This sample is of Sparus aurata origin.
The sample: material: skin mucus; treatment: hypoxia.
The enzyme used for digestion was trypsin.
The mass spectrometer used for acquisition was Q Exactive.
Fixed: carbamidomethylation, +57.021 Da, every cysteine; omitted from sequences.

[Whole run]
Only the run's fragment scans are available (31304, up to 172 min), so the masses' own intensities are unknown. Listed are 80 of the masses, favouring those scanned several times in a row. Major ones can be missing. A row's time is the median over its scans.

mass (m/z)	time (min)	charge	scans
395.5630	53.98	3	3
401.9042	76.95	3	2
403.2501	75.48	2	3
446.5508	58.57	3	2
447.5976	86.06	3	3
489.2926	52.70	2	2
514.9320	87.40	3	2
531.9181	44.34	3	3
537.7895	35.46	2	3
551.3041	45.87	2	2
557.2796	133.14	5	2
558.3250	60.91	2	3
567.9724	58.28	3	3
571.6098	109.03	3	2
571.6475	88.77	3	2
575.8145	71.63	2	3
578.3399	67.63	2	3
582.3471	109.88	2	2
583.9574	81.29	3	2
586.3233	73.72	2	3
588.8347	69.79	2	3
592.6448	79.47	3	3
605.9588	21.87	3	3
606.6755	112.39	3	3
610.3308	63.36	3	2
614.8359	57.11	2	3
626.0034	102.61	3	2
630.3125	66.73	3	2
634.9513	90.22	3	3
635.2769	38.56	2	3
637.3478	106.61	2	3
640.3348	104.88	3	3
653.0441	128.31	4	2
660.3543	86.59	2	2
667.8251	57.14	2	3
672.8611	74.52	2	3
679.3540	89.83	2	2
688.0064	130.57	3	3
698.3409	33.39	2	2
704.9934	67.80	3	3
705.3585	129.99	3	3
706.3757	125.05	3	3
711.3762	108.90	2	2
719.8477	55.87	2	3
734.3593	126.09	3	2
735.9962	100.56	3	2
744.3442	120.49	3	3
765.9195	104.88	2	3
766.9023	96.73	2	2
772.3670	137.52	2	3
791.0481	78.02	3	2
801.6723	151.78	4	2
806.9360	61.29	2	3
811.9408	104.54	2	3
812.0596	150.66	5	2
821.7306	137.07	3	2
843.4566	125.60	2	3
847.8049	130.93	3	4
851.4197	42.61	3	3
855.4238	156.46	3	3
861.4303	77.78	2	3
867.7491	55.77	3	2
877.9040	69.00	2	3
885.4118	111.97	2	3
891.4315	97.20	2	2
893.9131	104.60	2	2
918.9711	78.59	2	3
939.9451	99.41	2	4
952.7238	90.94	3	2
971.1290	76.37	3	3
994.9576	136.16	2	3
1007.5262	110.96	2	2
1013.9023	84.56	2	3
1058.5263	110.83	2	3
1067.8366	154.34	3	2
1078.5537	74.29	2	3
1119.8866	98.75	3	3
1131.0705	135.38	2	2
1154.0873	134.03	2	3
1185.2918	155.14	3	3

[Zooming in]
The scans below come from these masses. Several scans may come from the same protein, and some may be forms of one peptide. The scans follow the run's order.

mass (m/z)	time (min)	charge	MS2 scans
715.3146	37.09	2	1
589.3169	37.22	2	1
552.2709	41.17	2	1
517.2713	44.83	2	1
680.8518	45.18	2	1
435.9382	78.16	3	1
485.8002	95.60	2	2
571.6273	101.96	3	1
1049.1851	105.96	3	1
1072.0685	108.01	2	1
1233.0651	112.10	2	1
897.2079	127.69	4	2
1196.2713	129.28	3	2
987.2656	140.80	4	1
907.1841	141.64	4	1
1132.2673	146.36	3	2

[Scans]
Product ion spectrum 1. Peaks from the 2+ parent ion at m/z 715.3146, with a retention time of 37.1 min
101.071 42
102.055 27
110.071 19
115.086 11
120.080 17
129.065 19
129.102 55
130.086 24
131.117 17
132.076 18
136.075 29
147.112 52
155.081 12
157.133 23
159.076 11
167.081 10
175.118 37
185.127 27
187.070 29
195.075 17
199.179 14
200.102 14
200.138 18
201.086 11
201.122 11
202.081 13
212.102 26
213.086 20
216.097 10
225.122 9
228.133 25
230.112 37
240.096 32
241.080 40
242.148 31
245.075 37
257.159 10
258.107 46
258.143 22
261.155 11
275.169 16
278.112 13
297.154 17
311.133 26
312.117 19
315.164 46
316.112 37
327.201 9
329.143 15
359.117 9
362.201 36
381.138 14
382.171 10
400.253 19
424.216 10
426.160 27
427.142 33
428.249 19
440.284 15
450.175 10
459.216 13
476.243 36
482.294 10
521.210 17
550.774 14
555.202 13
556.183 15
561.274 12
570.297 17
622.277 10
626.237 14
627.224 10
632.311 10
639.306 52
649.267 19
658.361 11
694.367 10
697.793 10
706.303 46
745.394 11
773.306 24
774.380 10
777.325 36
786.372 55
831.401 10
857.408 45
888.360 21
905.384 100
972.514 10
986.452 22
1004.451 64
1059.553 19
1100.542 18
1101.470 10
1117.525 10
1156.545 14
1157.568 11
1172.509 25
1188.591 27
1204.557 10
Possible identities:
* QEADEAFYNSQK: near certain, 99%
Explained peaks:
| m/z | ion |
|---|---|
| 101.071 | a1 |
| 102.055 | immonium E |
| 120.080 | immonium F |
| 129.102 | y1-H2O |
| 130.086 | y1-NH3 |
| 136.075 | immonium Y |
| 147.112 | y1 |
| 159.076 | int(AD-CO) |
| 187.070 | int(AD) |
| 201.086 | int(EA) |
| 202.081 | int(NS) |
| 216.097 | int(SQ) |
| 230.112 | a2 |
| 240.096 | b2-H2O |
| 241.080 | b2-NH3 |
| 245.075 | int(DE) |
| 257.159 | y2-H2O |
| 258.107 | b2 |
| 258.143 | y2-NH3 |
| 275.169 | y2 |
| 278.112 | int(YN) |
| 311.133 | b3-H2O |
| 312.117 | b3-NH3 |
| 316.112 | int(EAD) |
| 329.143 | b3 |
| 362.201 | y3 |
| 382.171 | int(AFY) |
| 426.160 | b4-H2O |
| 427.142 | b4-NH3 |
| 459.216 | y4-NH3 |
| 476.243 | y4 |
| 555.202 | b5-H2O |
| 556.183 | b5-NH3 |
| 622.277 | y5-NH3 |
| 626.237 | b6-H2O |
| 627.224 | b6-NH3 |
| 639.306 | y5 |
| 706.303 | parent-H2O++ |
| 773.306 | b7-H2O |
| 786.372 | y6 |
| 857.408 | y7 |
| 986.452 | y8 |
| 1101.470 | y9 |
| 1172.509 | y10 |

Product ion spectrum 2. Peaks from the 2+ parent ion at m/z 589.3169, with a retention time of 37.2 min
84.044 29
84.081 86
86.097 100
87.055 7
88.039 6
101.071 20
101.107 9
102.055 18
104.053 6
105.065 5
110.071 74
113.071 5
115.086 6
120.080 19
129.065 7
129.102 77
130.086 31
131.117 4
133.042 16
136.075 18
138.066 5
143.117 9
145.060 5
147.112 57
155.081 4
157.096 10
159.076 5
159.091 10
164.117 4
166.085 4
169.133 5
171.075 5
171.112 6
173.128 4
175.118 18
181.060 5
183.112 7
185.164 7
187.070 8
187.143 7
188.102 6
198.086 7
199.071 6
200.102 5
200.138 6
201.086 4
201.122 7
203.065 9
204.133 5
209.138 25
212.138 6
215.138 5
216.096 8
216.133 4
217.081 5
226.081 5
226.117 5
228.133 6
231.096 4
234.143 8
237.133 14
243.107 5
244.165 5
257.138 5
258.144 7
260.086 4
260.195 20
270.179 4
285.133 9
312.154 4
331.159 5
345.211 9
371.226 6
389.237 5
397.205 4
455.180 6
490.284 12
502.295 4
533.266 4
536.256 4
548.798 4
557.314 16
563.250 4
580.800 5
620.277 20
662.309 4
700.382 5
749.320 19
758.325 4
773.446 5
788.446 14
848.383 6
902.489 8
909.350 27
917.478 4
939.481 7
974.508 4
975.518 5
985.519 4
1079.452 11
Possible identities:
* KM[+15.9949]ESALNQLK: near certain, 99%
Explained peaks:
| m/z | ion |
|---|---|
| 84.044 | immonium E-H2O |
| 84.081 | immonium K-NH3 |
| 86.097 | immonium L/I |
| 87.055 | immonium N |
| 101.071 | immonium Q |
| 101.107 | a1 |
| 102.055 | immonium E |
| 104.053 | immonium M |
| 129.102 | y1-H2O |
| 130.086 | y1-NH3 |
| 147.112 | y1 |
| 212.138 | b2-CH4SO |
| 260.195 | y2 |
| 371.226 | y3-NH3 |
| 502.295 | y4 |
| 557.314 | parent-CH4SO++ |
| 563.250 | b5 |
| 580.800 | parent-NH3++ |
| 773.446 | y7 |
| 902.489 | y8 |
| 985.519 | y9-CH4SO |

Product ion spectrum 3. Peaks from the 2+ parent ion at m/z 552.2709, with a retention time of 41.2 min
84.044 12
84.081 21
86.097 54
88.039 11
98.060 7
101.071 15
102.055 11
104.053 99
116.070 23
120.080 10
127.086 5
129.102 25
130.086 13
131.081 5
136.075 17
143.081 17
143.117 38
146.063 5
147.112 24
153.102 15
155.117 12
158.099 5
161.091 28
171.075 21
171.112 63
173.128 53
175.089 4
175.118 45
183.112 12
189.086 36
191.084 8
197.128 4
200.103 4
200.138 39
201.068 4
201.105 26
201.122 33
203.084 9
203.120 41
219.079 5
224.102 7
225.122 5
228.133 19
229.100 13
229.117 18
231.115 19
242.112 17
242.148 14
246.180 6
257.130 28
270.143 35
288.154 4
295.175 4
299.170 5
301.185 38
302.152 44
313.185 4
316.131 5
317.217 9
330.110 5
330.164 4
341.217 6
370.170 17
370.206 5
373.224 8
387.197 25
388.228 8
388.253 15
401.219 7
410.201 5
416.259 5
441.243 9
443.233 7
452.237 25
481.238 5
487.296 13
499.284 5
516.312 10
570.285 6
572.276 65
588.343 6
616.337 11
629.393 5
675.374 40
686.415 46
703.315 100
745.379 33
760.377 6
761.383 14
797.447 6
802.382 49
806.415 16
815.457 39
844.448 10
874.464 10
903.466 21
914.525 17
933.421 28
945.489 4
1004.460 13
Possible identities:
* VAMVMGQPDR: near certain, 99%
Explained peaks:
| m/z | ion |
|---|---|
| 84.044 | immonium Q-NH3 |
| 88.039 | immonium D |
| 101.071 | immonium Q |
| 104.053 | immonium M |
| 143.117 | a2 |
| 153.102 | b2-H2O |
| 171.112 | b2 |
| 175.118 | y1 |
| 302.152 | b3 |
| 370.170 | y3-NH3 |
| 373.224 | a4 |
| 387.197 | y3 |
| 401.219 | b4 |
| 572.276 | y5 |
| 703.315 | y6 |
| 802.382 | y7 |
| 933.421 | y8 |
| 1004.460 | y9 |
Likely co-fragmented peptide: STVEGIQAAVK (2+, m/z 551.81): y1 147.112, b2 189.086, y2 246.180, b3 288.154, y3 317.217, y4 388.253, y5 516.312, y6 629.393, y7 686.415, y8 815.457, y9 914.525

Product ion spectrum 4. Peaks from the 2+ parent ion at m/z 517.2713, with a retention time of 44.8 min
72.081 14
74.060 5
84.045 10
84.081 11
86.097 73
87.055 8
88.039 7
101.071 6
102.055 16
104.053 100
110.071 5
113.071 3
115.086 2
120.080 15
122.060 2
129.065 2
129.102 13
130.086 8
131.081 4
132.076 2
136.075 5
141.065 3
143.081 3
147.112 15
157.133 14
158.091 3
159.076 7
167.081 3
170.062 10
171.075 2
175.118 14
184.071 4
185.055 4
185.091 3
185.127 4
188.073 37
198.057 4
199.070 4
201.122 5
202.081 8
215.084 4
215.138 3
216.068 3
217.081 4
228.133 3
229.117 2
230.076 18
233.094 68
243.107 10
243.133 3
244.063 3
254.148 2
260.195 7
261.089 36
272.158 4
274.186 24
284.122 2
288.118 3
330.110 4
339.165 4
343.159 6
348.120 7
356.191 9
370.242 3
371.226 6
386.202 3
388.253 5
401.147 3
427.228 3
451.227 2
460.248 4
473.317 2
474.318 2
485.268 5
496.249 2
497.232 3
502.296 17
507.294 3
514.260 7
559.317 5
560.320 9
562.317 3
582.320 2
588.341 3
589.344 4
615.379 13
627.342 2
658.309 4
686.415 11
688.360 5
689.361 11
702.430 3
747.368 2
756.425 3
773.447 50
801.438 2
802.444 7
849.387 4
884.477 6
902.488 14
Compared with scan 2, this peptide measures about 144.09 Da lighter. Shared peaks include that scan's y1, y2, y4, y7 and y8.
Possible identities:
* MESALNQLK: near certain, 99%
Explained peaks:
| m/z | ion |
|---|---|
| 84.045 | immonium E-H2O |
| 84.081 | immonium K-NH3 |
| 86.097 | immonium L/I |
| 87.055 | immonium N |
| 101.071 | immonium Q |
| 102.055 | immonium E |
| 104.053 | immonium M |
| 129.102 | y1-H2O |
| 130.086 | y1-NH3 |
| 131.081 | int(SA-CO) |
| 141.065 | int(SA-H2O) |
| 147.112 | y1 |
| 157.133 | int(AL-CO) |
| 159.076 | int(SA) |
| 185.127 | int(AL) |
| 199.070 | int(ES-H2O) |
| 217.081 | int(ES) |
| 228.133 | int(LN) |
| 233.094 | a2 |
| 243.107 | int(NQ) |
| 254.148 | int(SAL-H2O) |
| 260.195 | y2 |
| 261.089 | b2 |
| 272.158 | int(SAL) |
| 288.118 | int(ESA) |
| 330.110 | b3-H2O |
| 348.120 | b3 |
| 356.191 | int(LNQ) |
| 370.242 | y3-H2O |
| 371.226 | y3-NH3 |
| 386.202 | int(SALN) |
| 388.253 | y3 |
| 401.147 | b4-H2O |
| 427.228 | int(ALNQ) |
| 485.268 | y4-NH3 |
| 502.296 | y4 |
| 615.379 | y5 |
| 686.415 | y6 |
| 756.425 | y7-NH3 |
| 773.447 | y7 |
| 884.477 | y8-H2O |
| 902.488 | y8 |

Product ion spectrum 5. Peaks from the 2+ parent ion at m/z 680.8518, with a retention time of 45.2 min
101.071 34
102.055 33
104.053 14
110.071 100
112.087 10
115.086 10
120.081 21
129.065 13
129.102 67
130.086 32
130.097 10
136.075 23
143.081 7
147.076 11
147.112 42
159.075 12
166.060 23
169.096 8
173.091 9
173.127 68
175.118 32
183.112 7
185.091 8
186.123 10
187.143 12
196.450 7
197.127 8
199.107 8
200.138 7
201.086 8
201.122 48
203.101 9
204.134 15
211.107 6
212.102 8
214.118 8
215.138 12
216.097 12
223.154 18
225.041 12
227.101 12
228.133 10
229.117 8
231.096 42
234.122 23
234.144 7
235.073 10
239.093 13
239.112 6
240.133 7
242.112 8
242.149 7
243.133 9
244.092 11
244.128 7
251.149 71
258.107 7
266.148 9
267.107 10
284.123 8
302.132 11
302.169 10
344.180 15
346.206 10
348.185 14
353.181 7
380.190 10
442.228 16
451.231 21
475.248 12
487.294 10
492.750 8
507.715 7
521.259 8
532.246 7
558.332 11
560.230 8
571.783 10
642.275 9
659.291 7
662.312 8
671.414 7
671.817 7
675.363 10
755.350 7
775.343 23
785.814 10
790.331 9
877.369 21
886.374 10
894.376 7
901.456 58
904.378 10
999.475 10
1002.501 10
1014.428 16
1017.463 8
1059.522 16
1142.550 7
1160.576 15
Possible identities:
* SLTGTPESIEQAK: near certain, 99%
Explained peaks:
| m/z | ion |
|---|---|
| 101.071 | immonium Q |
| 102.055 | immonium E |
| 129.102 | y1-H2O |
| 130.086 | y1-NH3 |
| 147.112 | y1 |
| 173.127 | a2 |
| 183.112 | b2-H2O |
| 200.138 | y2-H2O |
| 201.122 | b2 |
| 302.169 | b3 |
| 346.206 | y3 |
| 442.228 | b5-H2O |
| 451.231 | y8++ |
| 475.248 | y4 |
| 492.750 | y9-H2O++ |
| 521.259 | y10-H2O++ |
| 571.783 | y11-H2O++ |
| 675.363 | y6 |
| 755.350 | b8-H2O |
| 901.456 | y8 |
| 1002.501 | y9 |
| 1059.522 | y10 |
| 1160.576 | y11 |

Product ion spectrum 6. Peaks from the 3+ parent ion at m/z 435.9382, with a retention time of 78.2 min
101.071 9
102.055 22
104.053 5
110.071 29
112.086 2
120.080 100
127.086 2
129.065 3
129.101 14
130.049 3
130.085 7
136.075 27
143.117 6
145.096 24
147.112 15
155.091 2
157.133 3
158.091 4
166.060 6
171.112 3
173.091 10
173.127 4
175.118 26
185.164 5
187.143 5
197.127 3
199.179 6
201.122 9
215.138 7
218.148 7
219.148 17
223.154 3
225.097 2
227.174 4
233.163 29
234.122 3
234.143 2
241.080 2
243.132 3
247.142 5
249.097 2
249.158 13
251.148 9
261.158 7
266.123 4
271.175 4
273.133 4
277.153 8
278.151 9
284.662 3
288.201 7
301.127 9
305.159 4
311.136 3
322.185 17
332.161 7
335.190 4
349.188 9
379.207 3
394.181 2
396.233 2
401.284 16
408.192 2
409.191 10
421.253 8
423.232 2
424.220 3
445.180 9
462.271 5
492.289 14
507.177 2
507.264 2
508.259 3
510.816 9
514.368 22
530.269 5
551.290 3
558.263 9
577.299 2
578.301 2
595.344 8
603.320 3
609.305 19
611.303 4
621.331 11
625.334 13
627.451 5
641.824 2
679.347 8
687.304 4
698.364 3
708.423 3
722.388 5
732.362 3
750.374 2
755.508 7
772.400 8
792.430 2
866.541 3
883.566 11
Possible identities:
* TAIHQQILLLR: near certain, 99%
Explained peaks:
| m/z | ion |
|---|---|
| 101.071 | immonium Q |
| 110.071 | immonium H |
| 112.086 | immonium R-NH3 |
| 145.096 | a2 |
| 158.091 | y1-NH3 |
| 173.091 | b2 |
| 175.118 | y1 |
| 271.175 | y2-NH3 |
| 288.201 | y2 |
| 379.207 | int(IHQ) |
| 394.181 | int(HQQ) |
| 401.284 | y3 |
| 423.232 | b4 |
| 507.264 | int(IHQQ) |
| 510.816 | y8++ |
| 514.368 | y4 |
| 551.290 | b5 |
| 627.451 | y5 |
| 679.347 | b6 |
| 755.508 | y6 |
| 792.430 | b7 |
| 866.541 | y7-NH3 |
| 883.566 | y7 |
Likely co-fragmented peptide: HYSGLEEAVFR (3+, m/z 436.55): b2 301.127, y2 322.185, y3 421.253, b4 445.180, y4 492.289, b5 558.263, y5 621.331, b6 687.304, y6 750.374

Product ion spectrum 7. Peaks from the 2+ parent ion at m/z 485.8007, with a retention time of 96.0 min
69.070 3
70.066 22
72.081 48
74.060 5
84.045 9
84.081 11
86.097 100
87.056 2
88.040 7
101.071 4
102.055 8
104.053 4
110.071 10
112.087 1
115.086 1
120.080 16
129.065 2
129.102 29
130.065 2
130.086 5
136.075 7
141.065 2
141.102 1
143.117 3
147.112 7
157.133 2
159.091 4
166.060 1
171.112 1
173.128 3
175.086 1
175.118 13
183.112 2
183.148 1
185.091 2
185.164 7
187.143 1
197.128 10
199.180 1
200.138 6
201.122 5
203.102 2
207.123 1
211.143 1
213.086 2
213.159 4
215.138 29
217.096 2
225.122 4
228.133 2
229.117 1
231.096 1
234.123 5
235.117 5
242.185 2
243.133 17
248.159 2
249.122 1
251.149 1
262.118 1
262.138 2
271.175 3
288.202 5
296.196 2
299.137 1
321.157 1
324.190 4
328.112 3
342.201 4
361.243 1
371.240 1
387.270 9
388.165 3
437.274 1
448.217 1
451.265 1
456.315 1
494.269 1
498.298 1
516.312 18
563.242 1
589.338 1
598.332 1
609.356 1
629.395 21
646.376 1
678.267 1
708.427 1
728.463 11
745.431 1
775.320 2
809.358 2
Possible identities:
* ELVLEVIR: near certain, 99%
Explained peaks:
| m/z | ion |
|---|---|
| 72.081 | immonium V |
| 84.045 | immonium E-H2O |
| 86.097 | immonium L/I |
| 102.055 | a1 |
| 112.087 | immonium R-NH3 |
| 175.118 | y1 |
| 185.164 | int(LV-CO) |
| 201.122 | int(EV-CO) |
| 213.159 | int(LV) |
| 215.138 | a2 |
| 225.122 | b2-H2O |
| 229.117 | int(EV) |
| 243.133 | b2 |
| 271.175 | y2-NH3 |
| 288.202 | y2 |
| 324.190 | b3-H2O |
| 342.201 | b3 |
| 387.270 | y3 |
| 437.274 | b4-H2O |
| 498.298 | y4-H2O |
| 516.312 | y4 |
| 629.395 | y5 |
| 728.463 | y6 |
Likely co-fragmented peptide: LKPHLMSQDIPDDWDK (4+, m/z 485.24): y1 147.112, b2 242.185, y2 262.138, y3 448.217, y4 563.242, y5 678.267, y6 775.320

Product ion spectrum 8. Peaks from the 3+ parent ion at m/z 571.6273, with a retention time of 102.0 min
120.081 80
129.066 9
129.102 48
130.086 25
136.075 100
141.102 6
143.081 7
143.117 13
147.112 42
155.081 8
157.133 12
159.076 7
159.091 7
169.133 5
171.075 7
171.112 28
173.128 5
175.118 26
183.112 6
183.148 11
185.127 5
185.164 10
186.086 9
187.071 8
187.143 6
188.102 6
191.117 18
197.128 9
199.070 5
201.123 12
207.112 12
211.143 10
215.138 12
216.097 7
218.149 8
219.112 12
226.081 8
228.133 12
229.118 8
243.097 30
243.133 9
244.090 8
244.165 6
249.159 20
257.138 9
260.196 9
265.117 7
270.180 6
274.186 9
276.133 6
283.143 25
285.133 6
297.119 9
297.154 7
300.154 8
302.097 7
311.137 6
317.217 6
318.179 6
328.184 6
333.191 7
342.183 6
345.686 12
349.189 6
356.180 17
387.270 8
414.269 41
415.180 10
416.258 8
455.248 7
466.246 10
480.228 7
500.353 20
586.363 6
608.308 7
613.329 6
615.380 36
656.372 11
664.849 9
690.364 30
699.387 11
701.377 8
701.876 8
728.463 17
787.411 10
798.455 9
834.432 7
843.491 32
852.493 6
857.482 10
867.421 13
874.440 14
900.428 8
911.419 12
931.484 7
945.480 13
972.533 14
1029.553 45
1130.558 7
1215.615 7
Possible identities:
* [+42.0106]-AELVQGQASMNQPGLK: near certain, 99%
Explained peaks:
| m/z | ion |
|---|---|
| 129.102 | y1-H2O |
| 130.086 | y1-NH3 |
| 147.112 | y1 |
| 243.097 | b2 |
| 260.196 | y2 |
| 317.217 | y3 |
| 328.184 | a3 |
| 356.180 | b3 |
| 414.269 | y4 |
| 455.248 | b4 |
| 656.372 | y6 |
| 787.411 | y7 |
| 874.440 | y8 |
| 945.480 | y9 |
| 1130.558 | y11 |

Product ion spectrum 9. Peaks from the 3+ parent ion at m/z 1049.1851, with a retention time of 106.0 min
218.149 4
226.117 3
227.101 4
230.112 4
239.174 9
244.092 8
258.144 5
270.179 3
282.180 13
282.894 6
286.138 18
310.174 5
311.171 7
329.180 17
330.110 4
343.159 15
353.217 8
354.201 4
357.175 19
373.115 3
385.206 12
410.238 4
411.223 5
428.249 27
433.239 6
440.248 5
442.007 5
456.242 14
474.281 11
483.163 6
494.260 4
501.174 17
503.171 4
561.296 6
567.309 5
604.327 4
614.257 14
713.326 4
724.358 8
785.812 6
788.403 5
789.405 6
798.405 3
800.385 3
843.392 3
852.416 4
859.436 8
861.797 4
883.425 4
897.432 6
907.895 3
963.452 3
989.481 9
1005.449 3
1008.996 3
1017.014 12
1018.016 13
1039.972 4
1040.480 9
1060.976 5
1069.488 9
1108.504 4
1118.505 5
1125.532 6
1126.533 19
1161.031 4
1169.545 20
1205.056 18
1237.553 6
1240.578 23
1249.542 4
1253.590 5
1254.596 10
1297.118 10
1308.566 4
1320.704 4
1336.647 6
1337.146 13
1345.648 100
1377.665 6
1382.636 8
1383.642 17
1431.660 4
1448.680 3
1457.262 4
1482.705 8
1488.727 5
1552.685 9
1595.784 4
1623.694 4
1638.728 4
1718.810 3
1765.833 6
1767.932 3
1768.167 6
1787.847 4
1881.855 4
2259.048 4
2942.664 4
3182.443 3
Possible identities:
* VADGLPLAASIQEDEQSGRDLQQYQSQAK: near certain, 99%
Explained peaks:
| m/z | ion |
|---|---|
| 218.149 | y2 |
| 230.112 | int(AAS) |
| 244.092 | int(ADG) |
| 258.144 | a3 |
| 282.180 | int(PLA) |
| 286.138 | b3 |
| 329.180 | y3-NH3 |
| 343.159 | b4 |
| 353.217 | int(PLAA) |
| 357.175 | int(DLQ) |
| 428.249 | a5 |
| 433.239 | y4 |
| 440.248 | int(PLAAS) |
| 456.242 | b5 |
| 561.296 | y5 |
| 724.358 | y6 |
| 852.416 | y7 |
| 883.425 | y15++ |
| 963.452 | y8-NH3 |
| 1005.449 | y17++ |
| 1060.976 | y18-NH3++ |
| 1069.488 | y18++ |
| 1161.031 | y20-NH3++ |
| 1169.545 | y20++ |
| 1205.056 | y21++ |
| 1240.578 | y22++ |
| 1297.118 | y23++ |
| 1336.647 | y24-H2O++ |
| 1337.146 | y24-H2O++ 13C |
| 1345.648 | y24++ |
| 1765.833 | y15 |

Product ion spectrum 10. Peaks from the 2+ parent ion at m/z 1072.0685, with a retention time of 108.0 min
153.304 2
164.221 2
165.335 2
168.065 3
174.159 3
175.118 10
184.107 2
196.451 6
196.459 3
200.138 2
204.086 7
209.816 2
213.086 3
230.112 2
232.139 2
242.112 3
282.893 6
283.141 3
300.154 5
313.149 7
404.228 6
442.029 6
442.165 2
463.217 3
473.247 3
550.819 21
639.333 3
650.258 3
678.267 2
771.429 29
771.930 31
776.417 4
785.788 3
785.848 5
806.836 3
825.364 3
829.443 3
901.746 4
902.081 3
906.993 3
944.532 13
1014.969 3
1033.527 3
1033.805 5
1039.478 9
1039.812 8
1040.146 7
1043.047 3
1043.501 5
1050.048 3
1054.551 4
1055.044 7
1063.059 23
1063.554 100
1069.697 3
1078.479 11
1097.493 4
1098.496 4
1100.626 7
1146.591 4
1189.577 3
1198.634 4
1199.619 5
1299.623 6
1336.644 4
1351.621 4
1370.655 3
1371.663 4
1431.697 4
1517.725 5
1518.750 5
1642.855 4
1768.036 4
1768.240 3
Possible identities:
* QTTVGDVNIDRPGIFNIAGR: very likely, 90%
Explained peaks:
| m/z | ion |
|---|---|
| 175.118 | y1 |
| 213.086 | b2-NH3 |
| 230.112 | b2 |
| 232.139 | y2 |
| 313.149 | b3-H2O |
| 550.819 | y10++ |
| 771.429 | y14++ |
| 771.930 | y14++ 13C |
| 906.993 | y17++ |
| 944.532 | y9 |
| 1043.501 | b10 |
| 1063.059 | parent-H2O++ |
| 1063.554 | parent-NH3++ |
| 1100.626 | y10 |
| 1198.634 | y11-NH3 |
| 1199.619 | b11 |
| 1336.644 | b13-NH3 |

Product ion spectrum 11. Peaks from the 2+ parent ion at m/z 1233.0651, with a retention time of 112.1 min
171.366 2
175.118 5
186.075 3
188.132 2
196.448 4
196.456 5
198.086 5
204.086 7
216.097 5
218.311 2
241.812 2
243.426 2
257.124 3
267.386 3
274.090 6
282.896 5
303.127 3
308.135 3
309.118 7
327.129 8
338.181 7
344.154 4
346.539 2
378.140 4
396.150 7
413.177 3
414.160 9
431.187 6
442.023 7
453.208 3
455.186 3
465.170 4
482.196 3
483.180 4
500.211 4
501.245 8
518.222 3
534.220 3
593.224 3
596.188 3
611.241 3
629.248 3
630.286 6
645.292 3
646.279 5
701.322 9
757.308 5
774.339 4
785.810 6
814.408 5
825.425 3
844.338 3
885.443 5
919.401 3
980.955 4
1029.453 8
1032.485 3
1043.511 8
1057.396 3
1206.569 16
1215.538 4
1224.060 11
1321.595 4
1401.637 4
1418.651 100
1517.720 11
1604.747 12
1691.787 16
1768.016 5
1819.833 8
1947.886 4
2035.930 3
Possible identities:
* QSQSSQQSSVPDYSAALAEYYR: near certain, 99%
Explained peaks:
| m/z | ion |
|---|---|
| 175.118 | y1 |
| 198.086 | b2-H2O |
| 216.097 | b2 |
| 257.124 | int(QQ) |
| 303.127 | int(SQS) |
| 327.129 | b3-NH3 |
| 338.181 | y2 |
| 344.154 | b3 |
| 413.177 | b4-H2O |
| 414.160 | b4-NH3 |
| 431.187 | b4 |
| 500.211 | b5-H2O |
| 501.245 | y3 |
| 518.222 | b5 |
| 534.220 | int(PDYSA) |
| 629.248 | b6-NH3 |
| 630.286 | y4 |
| 646.279 | b6 |
| 701.322 | y5 |
| 757.308 | b7-NH3 |
| 774.339 | b7 |
| 814.408 | y6 |
| 844.338 | b8-NH3 |
| 885.443 | y7 |
| 1029.453 | b10-H2O |
| 1043.511 | y9 |
| 1206.569 | y10 |
| 1224.060 | parent-H2O++ |
| 1321.595 | y11 |
| 1401.637 | y12-NH3 |
| 1418.651 | y12 |
| 1517.720 | y13 |
| 1604.747 | y14 |
| 1691.787 | y15 |
| 1819.833 | y16 |
| 1947.886 | y17 |

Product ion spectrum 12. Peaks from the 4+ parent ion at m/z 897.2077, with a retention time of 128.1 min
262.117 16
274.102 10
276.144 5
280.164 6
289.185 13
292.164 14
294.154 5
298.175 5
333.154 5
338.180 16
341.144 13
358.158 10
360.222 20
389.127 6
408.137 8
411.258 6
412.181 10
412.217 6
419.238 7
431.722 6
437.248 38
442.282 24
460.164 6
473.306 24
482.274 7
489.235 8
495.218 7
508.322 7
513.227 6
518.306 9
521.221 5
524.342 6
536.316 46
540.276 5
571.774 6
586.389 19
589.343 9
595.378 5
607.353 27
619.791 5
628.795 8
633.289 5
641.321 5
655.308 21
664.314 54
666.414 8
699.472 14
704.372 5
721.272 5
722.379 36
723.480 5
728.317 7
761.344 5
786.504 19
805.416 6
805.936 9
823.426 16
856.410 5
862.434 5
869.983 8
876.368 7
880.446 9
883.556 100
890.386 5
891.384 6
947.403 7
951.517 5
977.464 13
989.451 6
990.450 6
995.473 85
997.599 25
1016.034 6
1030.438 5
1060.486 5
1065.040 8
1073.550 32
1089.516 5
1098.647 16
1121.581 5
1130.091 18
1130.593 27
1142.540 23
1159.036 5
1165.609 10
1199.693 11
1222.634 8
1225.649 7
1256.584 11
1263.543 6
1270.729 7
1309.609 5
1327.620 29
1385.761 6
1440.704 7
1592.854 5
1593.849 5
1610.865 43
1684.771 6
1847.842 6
Possible identities:
* HTVVVADTGDFNAIDEYKPQDATTNPSLILAAAK: near certain, 99%
Explained peaks:
| m/z | ion |
|---|---|
| 262.117 | int(FN) |
| 274.102 | int(DTG) |
| 280.164 | int(PSL-H2O) |
| 289.185 | y3 |
| 292.164 | int(YK) |
| 298.175 | int(PSL) |
| 333.154 | int(FNA) |
| 338.180 | b3 |
| 341.144 | int(PQD) |
| 358.158 | int(IDE) |
| 360.222 | y4 |
| 389.127 | int(DTGD) |
| 408.137 | int(DEY) |
| 411.258 | int(PSLI) |
| 412.181 | int(PQDA) |
| 412.217 | b8++ |
| 419.238 | b4-H2O |
| 431.722 | b9-H2O++ |
| 437.248 | b4 |
| 442.282 | y9++ |
| 473.306 | y5 |
| 489.235 | b10-H2O++ |
| 508.322 | a5 |
| 513.227 | int(PQDAT) |
| 518.306 | b5-H2O |
| 521.221 | int(IDEY) |
| 524.342 | int(PSLIL) |
| 536.316 | b5 |
| 571.774 | b11++ |
| 586.389 | y6 |
| 589.343 | b6-H2O |
| 595.378 | int(PSLILA) |
| 607.353 | b6 |
| 619.791 | b12-H2O++ |
| 628.795 | b12++ |
| 655.308 | b13-H2O++ |
| 664.314 | b13++ |
| 699.472 | y7 |
| 704.372 | b7-H2O |
| 722.379 | b7 |
| 786.504 | y8 |
| 805.416 | b8-H2O |
| 805.936 | y16++ |
| 823.426 | b8 |
| 862.434 | b9-H2O |
| 869.983 | y17++ |
| 880.446 | b9 |
| 883.556 | y9 |
| 951.517 | y18++ |
| 977.464 | b10-H2O |
| 995.473 | b10 |
| 997.599 | y10 |
| 1016.034 | y19++ |
| 1065.040 | y20-NH3++ |
| 1073.550 | y20++ |
| 1098.647 | y11 |
| 1121.581 | y21-NH3++ |
| 1130.091 | y21++ |
| 1130.593 | y21++ 13C |
| 1142.540 | b11 |
| 1165.609 | y22++ |
| 1199.693 | y12 |
| 1222.634 | y23++ |
| 1256.584 | b12 |
| 1270.729 | y13 |
| 1309.609 | b13-H2O |
| 1327.620 | b13 |
| 1385.761 | y14 |
| 1440.704 | b14 |
| 1592.854 | y16-H2O |
| 1593.849 | y16-NH3 |
| 1610.865 | y16 |
| 1684.771 | b16 |
| 1847.842 | b17 |

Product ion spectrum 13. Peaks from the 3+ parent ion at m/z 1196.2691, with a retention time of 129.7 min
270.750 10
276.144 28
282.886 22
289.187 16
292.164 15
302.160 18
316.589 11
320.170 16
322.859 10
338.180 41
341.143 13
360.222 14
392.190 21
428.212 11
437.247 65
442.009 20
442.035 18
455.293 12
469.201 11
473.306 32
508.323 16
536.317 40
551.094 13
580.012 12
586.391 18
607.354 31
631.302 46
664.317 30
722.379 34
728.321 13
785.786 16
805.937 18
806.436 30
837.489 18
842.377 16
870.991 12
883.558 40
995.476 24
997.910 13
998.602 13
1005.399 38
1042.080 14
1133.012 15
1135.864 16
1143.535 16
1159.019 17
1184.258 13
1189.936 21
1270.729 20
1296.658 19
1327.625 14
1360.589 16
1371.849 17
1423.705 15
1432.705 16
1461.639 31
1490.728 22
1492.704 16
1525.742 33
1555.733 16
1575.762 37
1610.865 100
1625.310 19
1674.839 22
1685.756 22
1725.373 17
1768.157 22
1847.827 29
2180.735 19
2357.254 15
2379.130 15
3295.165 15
Possible identities: not identified

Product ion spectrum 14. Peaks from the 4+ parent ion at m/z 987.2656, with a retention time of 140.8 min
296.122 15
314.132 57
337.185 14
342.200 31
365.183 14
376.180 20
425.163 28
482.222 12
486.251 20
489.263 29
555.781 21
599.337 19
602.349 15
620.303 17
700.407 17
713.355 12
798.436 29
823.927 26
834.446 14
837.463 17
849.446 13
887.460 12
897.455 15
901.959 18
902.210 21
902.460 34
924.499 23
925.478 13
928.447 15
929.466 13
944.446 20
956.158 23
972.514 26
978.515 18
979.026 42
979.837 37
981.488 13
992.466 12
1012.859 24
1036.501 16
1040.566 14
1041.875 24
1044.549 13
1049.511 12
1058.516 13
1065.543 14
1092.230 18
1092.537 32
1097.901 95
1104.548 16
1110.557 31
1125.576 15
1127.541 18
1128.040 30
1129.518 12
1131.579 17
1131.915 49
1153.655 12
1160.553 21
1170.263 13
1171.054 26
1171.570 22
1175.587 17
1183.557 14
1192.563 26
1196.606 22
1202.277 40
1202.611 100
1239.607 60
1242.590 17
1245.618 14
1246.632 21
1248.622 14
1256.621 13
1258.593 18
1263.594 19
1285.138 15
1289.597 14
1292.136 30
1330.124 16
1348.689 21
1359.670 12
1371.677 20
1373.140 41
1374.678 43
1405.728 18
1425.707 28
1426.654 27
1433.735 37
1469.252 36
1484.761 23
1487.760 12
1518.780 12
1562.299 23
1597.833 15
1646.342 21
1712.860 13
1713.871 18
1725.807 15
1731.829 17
Possible identities:
* LVEPDTPASVAGLLAGDRLVFVNGESVEGESHQQVVAR: near certain, 99%
Explained peaks:
| m/z | ion |
|---|---|
| 296.122 | int(PDT-H2O) |
| 314.132 | int(PDT) |
| 342.200 | b3 |
| 482.222 | int(PDTPA) |
| 555.781 | y10++ |
| 620.303 | y11++ |
| 700.407 | y6 |
| 713.355 | y13++ |
| 837.463 | y7 |
| 901.959 | y35++++ |
| 902.210 | y35++++ 13C |
| 902.460 | y35++++ 13C2 |
| 924.499 | y8 |
| 956.158 | y27+++ |
| 979.026 | b20-H2O++ |
| 979.837 | y28+++ |
| 1012.859 | y29+++ |
| 1036.501 | y9-NH3 |
| 1041.875 | y30+++ |
| 1065.543 | y31+++ |
| 1092.537 | y20++ |
| 1097.901 | y32+++ |
| 1110.557 | y10 |
| 1125.576 | b33+++ |
| 1131.579 | y33+++ |
| 1131.915 | y33+++ 13C |
| 1202.277 | y35+++ |
| 1202.611 | y35+++ 13C |
| 1239.607 | y11 |
| 1256.621 | y23++ |
| 1292.136 | y24++ |
| 1348.689 | y25++ |
| 1425.707 | y13 |
| 1433.735 | y27++ |
| 1469.252 | y28++ |
| 1518.780 | y29++ |
| 1562.299 | y30++ |
| 1597.833 | y31++ |
| 1646.342 | y32++ |
| 1725.807 | y16 |

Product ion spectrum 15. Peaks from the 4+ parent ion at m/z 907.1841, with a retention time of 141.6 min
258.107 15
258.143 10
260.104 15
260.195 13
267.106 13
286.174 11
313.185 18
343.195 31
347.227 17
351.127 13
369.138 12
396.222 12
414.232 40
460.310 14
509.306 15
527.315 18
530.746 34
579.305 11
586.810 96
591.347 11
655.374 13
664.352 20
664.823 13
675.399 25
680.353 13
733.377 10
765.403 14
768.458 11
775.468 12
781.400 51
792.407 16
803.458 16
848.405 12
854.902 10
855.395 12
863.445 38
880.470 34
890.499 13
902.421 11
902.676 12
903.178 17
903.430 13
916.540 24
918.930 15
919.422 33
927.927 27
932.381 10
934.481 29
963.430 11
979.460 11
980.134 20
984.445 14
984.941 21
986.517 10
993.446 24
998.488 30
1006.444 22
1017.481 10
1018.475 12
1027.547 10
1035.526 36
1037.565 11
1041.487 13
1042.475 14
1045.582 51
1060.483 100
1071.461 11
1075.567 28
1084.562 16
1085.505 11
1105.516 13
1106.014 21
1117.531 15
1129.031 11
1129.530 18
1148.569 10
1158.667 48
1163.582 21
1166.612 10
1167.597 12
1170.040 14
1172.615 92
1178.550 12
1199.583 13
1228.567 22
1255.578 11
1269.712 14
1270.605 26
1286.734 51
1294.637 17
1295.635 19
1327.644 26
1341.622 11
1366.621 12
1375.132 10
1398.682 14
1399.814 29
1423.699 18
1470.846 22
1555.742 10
Possible identities:
* QLHAYEVEYHVLQDEMLEAGPLPDDSDRLDK: very likely, 90%
Explained peaks:
| m/z | ion |
|---|---|
| 258.107 | int(EAG) |
| 530.746 | y9++ |
| 733.377 | y6 |
| 848.405 | y7 |
| 854.902 | b14-NH3++ |
| 902.676 | parent-H2O++++ |
| 918.930 | b15-H2O++ |
| 919.422 | b15-NH3++ |
| 927.927 | b15++ |
| 963.430 | y8 |
| 984.445 | b16-H2O++ |
| 984.941 | b16-NH3++ |
| 993.446 | b16++ |
| 1041.487 | b17-NH3++ |
| 1042.475 | y9-H2O |
| 1060.483 | y9 |
| 1105.516 | b18-H2O++ |
| 1106.014 | b18-NH3++ |
| 1129.031 | y20++ |
| 1129.530 | y20++ 13C |
| 1170.040 | b20-NH3++ |
| 1178.550 | b20++ |
| 1270.605 | y11 |
| 1327.644 | y12 |
| 1398.682 | y13 |

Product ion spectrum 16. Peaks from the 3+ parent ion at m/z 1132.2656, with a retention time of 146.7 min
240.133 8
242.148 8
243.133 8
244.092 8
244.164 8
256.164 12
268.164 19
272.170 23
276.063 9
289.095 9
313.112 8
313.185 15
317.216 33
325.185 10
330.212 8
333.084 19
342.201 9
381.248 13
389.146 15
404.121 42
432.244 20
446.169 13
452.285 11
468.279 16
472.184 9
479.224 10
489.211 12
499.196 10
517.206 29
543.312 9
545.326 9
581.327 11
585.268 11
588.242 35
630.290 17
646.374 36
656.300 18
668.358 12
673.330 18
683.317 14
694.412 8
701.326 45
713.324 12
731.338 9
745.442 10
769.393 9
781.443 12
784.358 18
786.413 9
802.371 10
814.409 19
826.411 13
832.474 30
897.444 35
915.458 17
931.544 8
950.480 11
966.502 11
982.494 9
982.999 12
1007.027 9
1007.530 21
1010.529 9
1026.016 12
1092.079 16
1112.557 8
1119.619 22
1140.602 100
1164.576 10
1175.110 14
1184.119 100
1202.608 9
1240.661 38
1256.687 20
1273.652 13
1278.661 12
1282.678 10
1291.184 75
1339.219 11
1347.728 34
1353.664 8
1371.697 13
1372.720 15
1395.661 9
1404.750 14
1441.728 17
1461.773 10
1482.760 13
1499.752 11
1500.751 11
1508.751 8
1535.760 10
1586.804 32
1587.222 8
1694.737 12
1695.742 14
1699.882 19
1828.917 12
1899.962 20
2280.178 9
Possible identities:
* ALAGCDLLTISPGLLAELSQDHSTVSVTLDVAK: near certain, 99%
Explained peaks:
| m/z | ion |
|---|---|
| 242.148 | int(LAG) |
| 243.133 | int(EL) |
| 244.092 | int(QD) |
| 256.164 | b3 |
| 268.164 | int(PGL) |
| 276.063 | int(CD) |
| 289.095 | int(AGC) |
| 313.185 | b4 |
| 317.216 | y3 |
| 333.084 | int(GCD) |
| 342.201 | int(DLL) |
| 381.248 | int(PGLL) |
| 389.146 | int(CDL) |
| 404.121 | int(AGCD) |
| 432.244 | y4 |
| 446.169 | int(GCDL) |
| 452.285 | int(PGLLA) |
| 545.326 | y5 |
| 581.327 | int(PGLLAE) |
| 588.242 | b6 |
| 646.374 | y6 |
| 673.330 | a7 |
| 683.317 | b7-H2O |
| 701.326 | b7 |
| 745.442 | y7 |
| 786.413 | a8 |
| 814.409 | b8 |
| 832.474 | y8 |
| 897.444 | b9-H2O |
| 915.458 | b9 |
| 931.544 | y9 |
| 950.480 | y18++ |
| 1007.027 | y19++ |
| 1010.529 | b10-H2O |
| 1092.079 | y21++ |
| 1119.619 | y11 |
| 1140.602 | y22++ |
| 1175.110 | y23-H2O++ |
| 1184.119 | y23++ |
| 1240.661 | y24++ |
| 1256.687 | y12 |
| 1273.652 | b25-NH3++ |
| 1282.678 | y25-NH3++ |
| 1291.184 | y25++ |
| 1339.219 | y26-NH3++ |
| 1347.728 | y26++ |
| 1371.697 | y13 |
| 1461.773 | y28++ |
| 1499.752 | y14 |
| 1500.751 | y14 13C |
| 1586.804 | y15 |
| 1699.882 | y16 |
| 1828.917 | y17 |
| 1899.962 | y18 |
| 2280.178 | y22 |

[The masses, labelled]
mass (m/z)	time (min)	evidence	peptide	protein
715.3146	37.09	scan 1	QEADEAFYNSQK	TBC1D4
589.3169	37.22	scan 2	KM[+15.9949]ESALNQLK	TALDO1
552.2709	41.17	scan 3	VAMVMGQPDR	Far upstream element-binding protein 3-like (A0A671TP45)
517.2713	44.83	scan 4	MESALNQLK	TALDO1
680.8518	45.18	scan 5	SLTGTPESIEQAK	Far upstream element-binding protein 3-like (A0A671TP45)
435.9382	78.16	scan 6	TAIHQQILLLR	TBC1D4
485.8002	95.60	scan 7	ELVLEVIR	Far upstream element-binding protein 3-like (A0A671TP45)
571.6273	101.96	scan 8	[+42.0106]-AELVQGQASMNQPGLK	Far upstream element-binding protein 3-like (A0A671TP45)
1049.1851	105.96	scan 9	VADGLPLAASIQEDEQSGRDLQQYQSQAK	SEC22B
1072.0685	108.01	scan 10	QTTVGDVNIDRPGIFNIAGR	Diazepam binding inhibitor, acyl-CoA binding protein (A0A671YYQ8)
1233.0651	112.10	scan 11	QSQSSQQSSVPDYSAALAEYYR	Far upstream element-binding protein 3-like (A0A671TP45)
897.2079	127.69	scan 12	HTVVVADTGDFNAIDEYKPQDATTNPSLILAAAK	TALDO1
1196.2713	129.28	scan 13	unassigned	-
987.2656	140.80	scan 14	LVEPDTPASVAGLLAGDRLVFVNGESVEGESHQQVVAR	NHERF1
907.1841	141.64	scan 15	QLHAYEVEYHVLQDEMLEAGPLPDDSDRLDK	TBC1D4
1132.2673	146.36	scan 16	ALAGCDLLTISPGLLAELSQDHSTVSVTLDVAK	TALDO1

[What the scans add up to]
- Scans 1, 6 and 15: 3 peptides of TBC1 domain family member 4 (TBC1D4, A0A671UY36). These scans cover residues 37-48, 633-643 and 956-986 of its 1082 residues.
- Scans 2, 4, 12 and 16: 4 peptides of Transaldolase (TALDO1, A0A671TRA6). These scans cover residues 11-20, 22-55 and 247-279 of its 339 residues.
- Scans 3, 5, 7, 8 and 11: 5 peptides of Far upstream element-binding protein 3-like (LOC115581238, A0A671TP45). These scans cover residues 3-18, 130-142, 230-237, 303-312 and 527-548 of its 562 residues.